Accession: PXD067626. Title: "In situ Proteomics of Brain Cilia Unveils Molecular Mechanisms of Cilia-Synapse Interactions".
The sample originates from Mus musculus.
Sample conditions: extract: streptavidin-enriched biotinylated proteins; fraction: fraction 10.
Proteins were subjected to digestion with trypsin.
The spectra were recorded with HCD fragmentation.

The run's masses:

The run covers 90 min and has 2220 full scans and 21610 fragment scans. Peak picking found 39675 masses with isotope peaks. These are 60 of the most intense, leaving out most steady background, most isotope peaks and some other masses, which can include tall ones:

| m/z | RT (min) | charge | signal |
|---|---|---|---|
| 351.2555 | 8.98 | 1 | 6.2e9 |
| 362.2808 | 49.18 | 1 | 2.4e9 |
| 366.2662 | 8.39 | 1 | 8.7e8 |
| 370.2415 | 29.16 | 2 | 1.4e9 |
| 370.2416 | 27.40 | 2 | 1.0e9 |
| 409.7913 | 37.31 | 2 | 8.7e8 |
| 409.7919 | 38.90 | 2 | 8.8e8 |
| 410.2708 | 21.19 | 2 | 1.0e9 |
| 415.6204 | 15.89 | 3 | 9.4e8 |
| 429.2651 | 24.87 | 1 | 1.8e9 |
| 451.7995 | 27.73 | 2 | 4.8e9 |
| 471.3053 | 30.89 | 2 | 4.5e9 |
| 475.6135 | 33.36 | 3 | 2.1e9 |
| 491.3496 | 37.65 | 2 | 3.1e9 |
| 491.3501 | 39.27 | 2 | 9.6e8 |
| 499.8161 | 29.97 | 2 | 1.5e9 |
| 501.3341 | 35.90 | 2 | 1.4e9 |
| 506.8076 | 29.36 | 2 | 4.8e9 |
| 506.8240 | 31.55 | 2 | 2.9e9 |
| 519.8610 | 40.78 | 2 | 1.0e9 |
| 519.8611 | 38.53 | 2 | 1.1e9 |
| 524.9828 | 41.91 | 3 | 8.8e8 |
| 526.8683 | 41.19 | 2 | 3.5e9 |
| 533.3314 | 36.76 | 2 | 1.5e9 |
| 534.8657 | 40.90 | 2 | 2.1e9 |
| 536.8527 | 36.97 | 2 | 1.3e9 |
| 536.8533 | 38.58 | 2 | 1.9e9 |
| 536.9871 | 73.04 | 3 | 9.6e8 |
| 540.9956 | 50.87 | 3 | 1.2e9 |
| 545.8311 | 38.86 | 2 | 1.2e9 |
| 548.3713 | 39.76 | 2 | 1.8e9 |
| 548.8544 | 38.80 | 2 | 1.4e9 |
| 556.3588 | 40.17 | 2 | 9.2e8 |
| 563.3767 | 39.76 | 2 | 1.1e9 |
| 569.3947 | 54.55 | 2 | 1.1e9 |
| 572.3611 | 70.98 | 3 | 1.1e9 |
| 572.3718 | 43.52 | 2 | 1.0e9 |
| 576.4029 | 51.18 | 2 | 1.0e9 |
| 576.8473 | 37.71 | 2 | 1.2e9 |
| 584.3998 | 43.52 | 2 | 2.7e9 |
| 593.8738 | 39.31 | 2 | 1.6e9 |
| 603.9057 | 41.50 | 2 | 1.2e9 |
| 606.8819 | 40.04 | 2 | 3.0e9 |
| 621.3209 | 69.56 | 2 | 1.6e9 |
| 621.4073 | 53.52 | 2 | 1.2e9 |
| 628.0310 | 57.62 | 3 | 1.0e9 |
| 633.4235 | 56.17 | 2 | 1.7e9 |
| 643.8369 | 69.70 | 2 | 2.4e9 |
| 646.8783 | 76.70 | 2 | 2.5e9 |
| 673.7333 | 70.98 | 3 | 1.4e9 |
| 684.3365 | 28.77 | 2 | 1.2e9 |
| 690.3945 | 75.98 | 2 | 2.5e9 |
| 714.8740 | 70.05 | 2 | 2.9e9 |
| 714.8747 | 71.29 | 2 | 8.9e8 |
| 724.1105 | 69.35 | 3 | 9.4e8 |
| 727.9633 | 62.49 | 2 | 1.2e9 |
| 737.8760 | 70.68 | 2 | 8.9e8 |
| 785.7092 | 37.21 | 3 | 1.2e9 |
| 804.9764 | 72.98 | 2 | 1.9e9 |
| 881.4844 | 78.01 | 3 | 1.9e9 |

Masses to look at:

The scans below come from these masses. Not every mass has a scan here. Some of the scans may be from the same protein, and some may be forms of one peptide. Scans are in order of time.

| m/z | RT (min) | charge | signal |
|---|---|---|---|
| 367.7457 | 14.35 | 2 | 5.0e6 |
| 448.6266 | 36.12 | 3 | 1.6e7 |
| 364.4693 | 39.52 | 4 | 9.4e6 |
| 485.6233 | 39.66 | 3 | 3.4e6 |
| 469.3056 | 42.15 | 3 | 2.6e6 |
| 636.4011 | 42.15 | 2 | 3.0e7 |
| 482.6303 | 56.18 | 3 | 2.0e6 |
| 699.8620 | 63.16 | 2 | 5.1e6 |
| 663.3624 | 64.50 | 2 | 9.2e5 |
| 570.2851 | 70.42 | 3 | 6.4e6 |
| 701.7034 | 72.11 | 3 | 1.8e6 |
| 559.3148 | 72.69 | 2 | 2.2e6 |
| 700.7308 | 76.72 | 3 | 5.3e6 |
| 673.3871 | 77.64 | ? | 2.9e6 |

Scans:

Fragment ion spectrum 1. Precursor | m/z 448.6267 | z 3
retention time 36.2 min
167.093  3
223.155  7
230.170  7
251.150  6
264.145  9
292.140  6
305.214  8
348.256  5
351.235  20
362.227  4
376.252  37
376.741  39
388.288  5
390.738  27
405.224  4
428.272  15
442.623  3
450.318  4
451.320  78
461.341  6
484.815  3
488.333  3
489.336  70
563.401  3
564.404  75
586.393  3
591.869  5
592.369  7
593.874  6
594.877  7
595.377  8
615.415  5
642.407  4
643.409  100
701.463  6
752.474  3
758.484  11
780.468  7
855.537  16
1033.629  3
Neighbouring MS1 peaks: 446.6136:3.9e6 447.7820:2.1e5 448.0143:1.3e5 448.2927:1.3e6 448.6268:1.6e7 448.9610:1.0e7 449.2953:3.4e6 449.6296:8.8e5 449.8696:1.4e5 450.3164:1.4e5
First choice: (tmtpro)-ALPGHLK(tmtpro)
Confidence: very high, 99%
Alternative assignments: none found
From: Glutathione S-transferase P 1 (Gstp1, P19157) (or a close relative)
Marked peaks: 643.409 is b(4), 451.320 is y(1), 564.404 is y(2), 489.336 is b(2), 376.252 is b(1), 390.738 is b(5) 2+, 351.235 is y(3) 2+, 855.537 is y(5), 428.272 is y(5) 2+, 758.484 is y(4), 305.214 is intact tag, 780.468 is b(5), 223.155 is internal-HL-CO, 701.463 is y(3), 251.150 is internal-HL, 292.140 is internal-PGH, 461.341 is a(2), 348.256 is a(1), 615.415 is a(4), 405.224 is internal-LPGH, 586.393 is b(3), 484.815 is y(6) 2+, 442.623 is precursor-H2O 3+, 752.474 is a(5)

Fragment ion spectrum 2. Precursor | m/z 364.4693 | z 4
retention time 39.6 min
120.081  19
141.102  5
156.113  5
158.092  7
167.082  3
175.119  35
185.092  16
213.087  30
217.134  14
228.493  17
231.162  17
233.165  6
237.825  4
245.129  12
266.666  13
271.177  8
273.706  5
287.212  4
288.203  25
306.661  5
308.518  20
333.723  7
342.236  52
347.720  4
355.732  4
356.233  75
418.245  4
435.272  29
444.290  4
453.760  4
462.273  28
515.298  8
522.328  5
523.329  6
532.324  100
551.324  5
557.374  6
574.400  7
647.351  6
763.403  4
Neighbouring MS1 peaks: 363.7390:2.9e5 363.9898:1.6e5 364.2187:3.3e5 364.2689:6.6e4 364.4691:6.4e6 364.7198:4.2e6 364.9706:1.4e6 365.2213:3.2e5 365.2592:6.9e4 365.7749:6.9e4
First choice: (tmtpro)-RLHPDPFLR
Confidence: very high, 99%
Alternative assignments: none found
From: DmX-like protein 2 (Dmxl2, Q8BPN8)
Marked peaks: 532.324 is y(4), 356.233 is b(3) 2+, 175.119 is y(1), 213.087 is internal-PD, 435.272 is y(3), 462.273 is b(5) 2+, 288.203 is y(2), 308.518 is b(5) 3+, 120.081 is imm F, 231.162 is b(1) 2+, 185.092 is internal-PD-CO, 217.134 is internal-PF-CO, 266.666 is y(4) 2+, 245.129 is internal-PF, 271.177 is y(2)-NH3, 515.298 is y(4)-NH3, 574.400 is b(2), 158.092 is y(1)-NH3, 647.351 is y(5), 557.374 is b(2)-NH3, 418.245 is y(3)-NH3, 237.825 is b(3) 3+, 347.720 is b(3)-NH3 2+, 453.760 is b(5)-NH3 2+

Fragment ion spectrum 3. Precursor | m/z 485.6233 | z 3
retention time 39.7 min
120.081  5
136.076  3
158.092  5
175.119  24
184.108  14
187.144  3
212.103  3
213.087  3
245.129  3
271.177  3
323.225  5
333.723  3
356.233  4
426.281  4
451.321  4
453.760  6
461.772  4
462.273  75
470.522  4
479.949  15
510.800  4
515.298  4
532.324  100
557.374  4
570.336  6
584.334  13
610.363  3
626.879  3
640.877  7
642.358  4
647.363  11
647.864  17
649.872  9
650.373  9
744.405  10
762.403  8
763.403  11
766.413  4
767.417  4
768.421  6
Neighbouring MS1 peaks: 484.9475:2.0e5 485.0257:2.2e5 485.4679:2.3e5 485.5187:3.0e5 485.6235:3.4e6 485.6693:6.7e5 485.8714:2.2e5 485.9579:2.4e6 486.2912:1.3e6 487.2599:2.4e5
The same neutral mass as scan 2, at another charge and at about the same time. Recurring here: scan 2's b(3) 2+, b(5) 2+, y(1) and y(4).
First choice: (tmtpro)-RLHPDPFLR
Confidence: very high, 99%
Alternative assignments: none found
From: DmX-like protein 2 (Dmxl2, Q8BPN8)
Marked peaks: 532.324 is y(4), 462.273 is b(5) 2+, 175.119 is y(1), 479.949 is precursor-NH3 3+, 584.334 is b(7) 2+, 744.405 is y(6), 640.877 is b(8) 2+, 453.760 is b(5)-NH3 2+, 158.092 is y(1)-NH3, 120.081 is imm F, 557.374 is b(2)-NH3, 510.800 is b(6) 2+, 515.298 is y(4)-NH3, 356.233 is b(3) 2+, 245.129 is internal-PF, 213.087 is internal-PD, 271.177 is y(2)-NH3

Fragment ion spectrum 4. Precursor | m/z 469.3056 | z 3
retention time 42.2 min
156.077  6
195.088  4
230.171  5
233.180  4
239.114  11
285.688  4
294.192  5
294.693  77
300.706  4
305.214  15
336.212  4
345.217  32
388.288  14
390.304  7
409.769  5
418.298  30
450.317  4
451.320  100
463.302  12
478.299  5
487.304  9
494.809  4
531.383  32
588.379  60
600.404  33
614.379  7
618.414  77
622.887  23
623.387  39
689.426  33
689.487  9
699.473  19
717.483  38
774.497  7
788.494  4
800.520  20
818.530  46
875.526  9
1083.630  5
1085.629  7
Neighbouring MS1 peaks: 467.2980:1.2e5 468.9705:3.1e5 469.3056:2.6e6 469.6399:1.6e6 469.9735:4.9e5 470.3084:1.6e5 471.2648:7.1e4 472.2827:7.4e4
First choice: (tmtpro)-LLSVTHK(tmtpro)
Confidence: very high, 99%
Alternative assignments: none found
From: von Willebrand factor A domain-containing protein 8 (Vwa8, Q8CC88)
Marked peaks: 451.320 is y(1), 618.414 is b(3), 294.693 is y(2) 2+, 588.379 is y(2), 818.530 is b(5), 717.483 is b(4), 689.426 is y(3), 600.404 is b(3)-H2O, 345.217 is y(3) 2+, 531.383 is b(2), 418.298 is b(1), 800.520 is b(5)-H2O, 699.473 is b(4)-H2O, 305.214 is intact tag, 463.302 is precursor-H2O 3+, 239.114 is internal-TH, 689.487 is a(4), 875.526 is y(5), 390.304 is a(1), 478.299 is b(6) 2+, 788.494 is y(4), 336.212 is y(3)-H2O 2+, 494.809 is y(6) 2+

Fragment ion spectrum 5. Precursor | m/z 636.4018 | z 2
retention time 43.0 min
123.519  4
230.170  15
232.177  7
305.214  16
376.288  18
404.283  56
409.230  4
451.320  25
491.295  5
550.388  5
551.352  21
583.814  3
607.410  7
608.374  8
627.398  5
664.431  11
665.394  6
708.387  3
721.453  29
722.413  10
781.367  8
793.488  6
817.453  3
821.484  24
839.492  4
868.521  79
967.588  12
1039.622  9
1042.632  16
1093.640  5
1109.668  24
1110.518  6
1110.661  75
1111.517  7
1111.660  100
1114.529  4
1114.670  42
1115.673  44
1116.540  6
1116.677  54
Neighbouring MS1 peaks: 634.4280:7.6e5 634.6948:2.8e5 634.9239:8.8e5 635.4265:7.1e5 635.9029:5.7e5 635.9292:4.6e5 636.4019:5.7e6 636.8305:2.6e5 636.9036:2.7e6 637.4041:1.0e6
First choice: (tmtpro)-VFGGGVK(tmtpro)
Confidence: very high, 99%
Alternative assignments: none found
From: DmX-like protein 2 (Dmxl2, Q8BPN8)
Marked peaks: 868.521 is y(6), 404.283 is b(1), 721.453 is y(5), 451.320 is y(1), 821.484 is b(6), 551.352 is b(2), 376.288 is a(1), 305.214 is intact tag, 664.431 is y(4), 722.413 is b(5), 608.374 is b(3), 607.410 is y(3), 665.394 is b(4), 793.488 is a(6), 550.388 is y(2), 627.398 is precursor-H2O 2+

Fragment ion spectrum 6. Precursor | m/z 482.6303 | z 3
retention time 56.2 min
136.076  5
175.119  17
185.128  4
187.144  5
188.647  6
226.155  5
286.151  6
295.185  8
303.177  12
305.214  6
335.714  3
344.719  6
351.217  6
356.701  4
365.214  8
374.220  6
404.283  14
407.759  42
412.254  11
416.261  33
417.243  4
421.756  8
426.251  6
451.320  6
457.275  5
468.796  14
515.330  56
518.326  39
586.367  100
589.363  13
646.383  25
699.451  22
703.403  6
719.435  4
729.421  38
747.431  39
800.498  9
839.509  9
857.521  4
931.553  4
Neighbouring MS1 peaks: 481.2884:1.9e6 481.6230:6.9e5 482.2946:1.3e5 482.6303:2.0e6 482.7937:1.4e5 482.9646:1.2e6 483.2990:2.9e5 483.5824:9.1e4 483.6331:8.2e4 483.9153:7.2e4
First choice: (tmtpro)-VNAGTLAVLQR
Confidence: very high, 99%
Alternative assignments: none found
From: von Willebrand factor A domain-containing protein 8 (Vwa8, Q8CC88)
Marked peaks: 586.367 is y(5), 515.330 is y(4), 747.431 is b(5), 518.326 is b(2), 729.421 is b(5)-H2O, 416.261 is y(3), 646.383 is b(4), 699.451 is y(6), 175.119 is y(1), 404.283 is b(1), 589.363 is b(3), 303.177 is y(2), 412.254 is internal-AVLQ, 800.498 is y(7), 839.509 is y(8)-H2O, 286.151 is y(2)-NH3, 305.214 is intact tag, 719.435 is a(5), 857.521 is y(8), 185.128 is internal-LA, 931.553 is b(7)

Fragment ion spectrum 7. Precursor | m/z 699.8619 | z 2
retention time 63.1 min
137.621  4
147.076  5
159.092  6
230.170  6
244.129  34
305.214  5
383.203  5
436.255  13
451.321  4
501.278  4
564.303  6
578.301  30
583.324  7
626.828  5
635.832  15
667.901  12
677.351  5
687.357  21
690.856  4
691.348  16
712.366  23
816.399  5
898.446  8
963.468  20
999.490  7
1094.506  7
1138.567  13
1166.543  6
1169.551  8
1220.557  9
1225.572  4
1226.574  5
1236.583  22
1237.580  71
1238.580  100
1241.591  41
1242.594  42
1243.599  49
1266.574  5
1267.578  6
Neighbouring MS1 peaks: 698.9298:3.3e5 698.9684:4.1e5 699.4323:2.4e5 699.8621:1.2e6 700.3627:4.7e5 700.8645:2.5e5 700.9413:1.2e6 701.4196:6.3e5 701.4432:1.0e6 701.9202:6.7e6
First choice: (tmtpro)-MFEWTRPQ
Confidence: very high, 99%
Alternative assignments: none found
From: DmX-like protein 2 (Dmxl2, Q8BPN8)
Marked peaks: 244.129 is y(2), 578.301 is b(6) 2+, 712.366 is b(3), 687.357 is y(5), 963.468 is y(7), 691.348 is precursor-NH3 2+, 1138.567 is b(6)-NH3, 436.255 is b(1), 898.446 is b(4), 583.324 is b(2), 999.490 is b(5), 159.092 is imm W, 147.076 is y(1), 305.214 is intact tag, 816.399 is y(6), 626.828 is b(7) 2+, 383.203 is y(3)-NH3, 690.856 is precursor-H2O 2+, 501.278 is y(4)

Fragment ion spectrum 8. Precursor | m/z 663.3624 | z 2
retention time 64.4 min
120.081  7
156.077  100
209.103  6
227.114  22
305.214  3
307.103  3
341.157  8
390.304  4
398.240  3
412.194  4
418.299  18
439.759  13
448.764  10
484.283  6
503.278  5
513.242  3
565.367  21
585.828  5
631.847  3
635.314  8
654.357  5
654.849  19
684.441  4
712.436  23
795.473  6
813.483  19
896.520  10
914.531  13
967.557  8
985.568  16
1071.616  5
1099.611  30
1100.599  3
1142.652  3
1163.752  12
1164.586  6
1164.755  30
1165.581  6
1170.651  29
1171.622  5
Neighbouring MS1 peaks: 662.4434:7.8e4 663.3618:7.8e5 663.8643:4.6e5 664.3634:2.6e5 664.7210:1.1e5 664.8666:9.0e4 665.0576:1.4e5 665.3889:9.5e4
First choice: (tmtpro)-LFFTTANAH
Confidence: very high, 99%
Alternative assignments: none found
From: DmX-like protein 2 (Dmxl2, Q8BPN8)
Marked peaks: 156.077 is y(1), 1099.611 is b(7), 1170.651 is b(8), 712.436 is b(3), 227.114 is y(2), 565.367 is b(2), 654.849 is precursor-NH3 2+, 813.483 is b(4), 418.299 is b(1), 985.568 is b(6), 914.531 is b(5), 896.520 is b(5)-H2O, 341.157 is y(3), 967.557 is b(6)-H2O, 120.081 is imm F, 209.103 is y(2)-H2O, 795.473 is b(4)-H2O, 1071.616 is a(7), 654.357 is precursor-H2O 2+, 412.194 is y(4), 390.304 is a(1), 684.441 is a(3), 513.242 is y(5), 305.214 is intact tag, 1142.652 is a(8)

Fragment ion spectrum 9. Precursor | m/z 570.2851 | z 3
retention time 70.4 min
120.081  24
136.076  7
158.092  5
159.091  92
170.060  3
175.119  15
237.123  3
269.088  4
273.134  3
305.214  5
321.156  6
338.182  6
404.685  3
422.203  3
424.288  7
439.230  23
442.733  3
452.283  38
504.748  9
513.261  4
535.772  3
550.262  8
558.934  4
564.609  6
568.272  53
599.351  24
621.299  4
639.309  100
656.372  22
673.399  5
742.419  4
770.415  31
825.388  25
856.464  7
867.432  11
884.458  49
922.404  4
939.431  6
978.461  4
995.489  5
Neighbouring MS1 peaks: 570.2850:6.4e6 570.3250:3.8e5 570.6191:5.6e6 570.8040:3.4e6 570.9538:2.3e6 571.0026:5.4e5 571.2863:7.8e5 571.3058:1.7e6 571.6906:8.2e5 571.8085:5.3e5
First choice: (tmtpro)-FFGNNWAETYR
Confidence: very high, 99%
Alternative assignments: none found
From: Aflatoxin B1 aldehyde reductase member 2 (Akr7a2, Q8CG76)
Marked peaks: 639.309 is y(5), 159.091 is imm W, 568.272 is y(4), 884.458 is b(5), 452.283 is b(1), 770.415 is b(4), 825.388 is y(6), 120.081 is imm F, 599.351 is b(2), 439.230 is y(3), 656.372 is b(3), 175.119 is y(1), 867.432 is b(5)-NH3, 550.262 is y(4)-H2O, 136.076 is imm Y, 856.464 is a(5), 424.288 is a(1), 564.609 is precursor-NH3 3+, 321.156 is y(2)-NH3, 338.182 is y(2), 939.431 is y(7), 305.214 is intact tag, 158.092 is y(1)-NH3, 922.404 is y(7)-NH3, 621.299 is y(5)-H2O, 742.419 is a(4), 404.685 is y(6)-NH3 2+, 422.203 is y(3)-NH3

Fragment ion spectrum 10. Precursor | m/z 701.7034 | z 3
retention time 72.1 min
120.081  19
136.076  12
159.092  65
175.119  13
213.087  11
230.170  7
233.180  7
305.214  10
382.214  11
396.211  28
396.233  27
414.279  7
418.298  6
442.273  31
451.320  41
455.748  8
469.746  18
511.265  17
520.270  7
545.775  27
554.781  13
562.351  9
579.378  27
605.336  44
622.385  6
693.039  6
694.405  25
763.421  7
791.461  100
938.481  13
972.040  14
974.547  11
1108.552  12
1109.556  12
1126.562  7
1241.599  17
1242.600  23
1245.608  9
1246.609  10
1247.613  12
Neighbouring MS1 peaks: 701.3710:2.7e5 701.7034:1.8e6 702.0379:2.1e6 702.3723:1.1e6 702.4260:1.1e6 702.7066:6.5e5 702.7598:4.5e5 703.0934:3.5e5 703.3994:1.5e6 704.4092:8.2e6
First choice: (tmtpro)-HYWFTSWPDQK(tmtpro)
Confidence: very high, 99%
Alternative assignments: none found
From: Tyrosine-protein phosphatase non-receptor type 5 (Ptpn5, P54830)
Marked peaks: 791.461 is y(4), 159.092 is imm W, 605.336 is b(2), 451.320 is y(1), 442.273 is b(1), 396.211 is b(3) 2+, 396.233 is y(4) 2+, 579.378 is y(2), 694.405 is y(3), 120.081 is imm F, 469.746 is b(4) 2+, 511.265 is b(5)-H2O 2+, 554.781 is b(6)-H2O 2+, 938.481 is b(4), 136.076 is imm Y, 1109.556 is b(6)-H2O 13C, 1108.552 is b(6)-H2O, 213.087 is internal-PD, 305.214 is intact tag, 562.351 is y(2)-NH3, 414.279 is a(1), 520.270 is b(5) 2+, 763.421 is a(3), 1126.562 is b(6)

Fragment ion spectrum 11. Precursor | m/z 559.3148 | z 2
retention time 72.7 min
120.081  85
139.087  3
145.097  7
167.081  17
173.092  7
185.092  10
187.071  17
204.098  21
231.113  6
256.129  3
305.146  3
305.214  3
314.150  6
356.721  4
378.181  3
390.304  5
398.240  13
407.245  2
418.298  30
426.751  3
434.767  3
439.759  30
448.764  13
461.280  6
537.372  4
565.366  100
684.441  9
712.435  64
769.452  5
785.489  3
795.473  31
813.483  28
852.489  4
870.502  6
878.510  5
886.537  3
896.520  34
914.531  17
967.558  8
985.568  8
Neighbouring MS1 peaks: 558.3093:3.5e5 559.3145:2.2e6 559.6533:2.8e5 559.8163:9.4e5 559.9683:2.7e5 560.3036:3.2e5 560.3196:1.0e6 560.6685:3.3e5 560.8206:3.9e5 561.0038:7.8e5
Against scan 8, this peptide measures about 208.10 Da lighter. Recurring here: that scan's b(1), b(2), b(3), b(4), b(5) and b(6). Shifted by that mass: that scan's y(4) to 204.098 (y(2) here), y(5) to 305.146 (y(3) here).
First choice: (tmtpro)-LFFTTAN
Confidence: very high, 99%
Alternative assignments: none found
From: DmX-like protein 2 (Dmxl2, Q8BPN8)
Marked peaks: 565.366 is b(2), 120.081 is imm F, 712.435 is b(3), 896.520 is b(5)-H2O, 795.473 is b(4)-H2O, 418.298 is b(1), 813.483 is b(4), 204.098 is y(2), 914.531 is b(5), 187.071 is y(2)-NH3, 684.441 is a(3), 967.558 is b(6)-H2O, 985.568 is b(6), 145.097 is internal-TA-CO, 173.092 is internal-TA, 390.304 is a(1), 537.372 is a(2), 886.537 is a(5), 305.146 is y(3), 785.489 is a(4), 305.214 is intact tag

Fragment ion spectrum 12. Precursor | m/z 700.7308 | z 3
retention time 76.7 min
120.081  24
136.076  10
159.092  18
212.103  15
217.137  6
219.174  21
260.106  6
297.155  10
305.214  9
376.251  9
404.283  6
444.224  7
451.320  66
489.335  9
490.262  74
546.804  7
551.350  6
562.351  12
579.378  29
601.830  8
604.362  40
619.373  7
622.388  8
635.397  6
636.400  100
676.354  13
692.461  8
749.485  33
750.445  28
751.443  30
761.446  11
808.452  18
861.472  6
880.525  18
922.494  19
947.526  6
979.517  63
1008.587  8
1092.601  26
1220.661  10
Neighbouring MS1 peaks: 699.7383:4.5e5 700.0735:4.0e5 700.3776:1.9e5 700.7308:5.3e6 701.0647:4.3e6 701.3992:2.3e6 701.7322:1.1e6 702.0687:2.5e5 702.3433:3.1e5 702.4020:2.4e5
First choice: (tmtpro)-ALDFGNGLQMLGQK(tmtpro)
Confidence: very high, 99%
Alternative assignments: none found
From: Fatty acid CoA ligase Acsl3 (Acsl3, Q9CZW4)
Marked peaks: 636.400 is y(3), 451.320 is y(1), 979.517 is b(7), 604.362 is b(3), 749.485 is y(4), 579.378 is y(2), 1092.601 is b(8), 120.081 is imm F, 922.494 is b(6), 808.452 is b(5), 880.525 is y(5), 562.351 is y(2)-NH3, 1220.661 is b(9), 489.335 is b(2), 305.214 is intact tag, 376.251 is b(1), 1008.587 is y(6), 619.373 is y(3)-NH3, 260.106 is internal-QM

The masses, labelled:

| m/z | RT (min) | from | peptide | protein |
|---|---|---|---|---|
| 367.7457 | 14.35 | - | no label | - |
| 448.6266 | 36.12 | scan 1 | (tmtpro)-ALPGHLK(tmtpro) | Gstp1 (or a close relative) |
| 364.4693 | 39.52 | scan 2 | (tmtpro)-RLHPDPFLR | Dmxl2 |
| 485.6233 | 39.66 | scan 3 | (tmtpro)-RLHPDPFLR | Dmxl2 |
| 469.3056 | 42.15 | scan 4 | (tmtpro)-LLSVTHK(tmtpro) | Vwa8 |
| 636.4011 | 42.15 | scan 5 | (tmtpro)-VFGGGVK(tmtpro) | Dmxl2 |
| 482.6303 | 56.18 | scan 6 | (tmtpro)-VNAGTLAVLQR | Vwa8 |
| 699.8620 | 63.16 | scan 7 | (tmtpro)-MFEWTRPQ | Dmxl2 |
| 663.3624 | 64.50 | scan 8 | (tmtpro)-LFFTTANAH | Dmxl2 |
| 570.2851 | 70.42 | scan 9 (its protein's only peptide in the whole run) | (tmtpro)-FFGNNWAETYR | Akr7a2 (rests on one peptide) |
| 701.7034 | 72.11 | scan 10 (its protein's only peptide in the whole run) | (tmtpro)-HYWFTSWPDQK(tmtpro) | Ptpn5 (rests on one peptide) |
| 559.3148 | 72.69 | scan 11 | (tmtpro)-LFFTTAN | Dmxl2 |
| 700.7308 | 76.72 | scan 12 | (tmtpro)-ALDFGNGLQMLGQK(tmtpro) | Acsl3 |
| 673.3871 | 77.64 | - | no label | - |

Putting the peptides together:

- Scans 2, 3, 5, 7, 8 and 11: 5 peptides of DmX-like protein 2 (Dmxl2, Q8BPN8). These scans cover residues 1789-1797, 1883-1891, 2379-2385 and 2785-2792 of its 3032 residues.
- Scans 4 and 6: 2 peptides of von Willebrand factor A domain-containing protein 8 (Vwa8, Q8CC88). These scans cover residues 518-528 and 634-640 of its 1905 residues.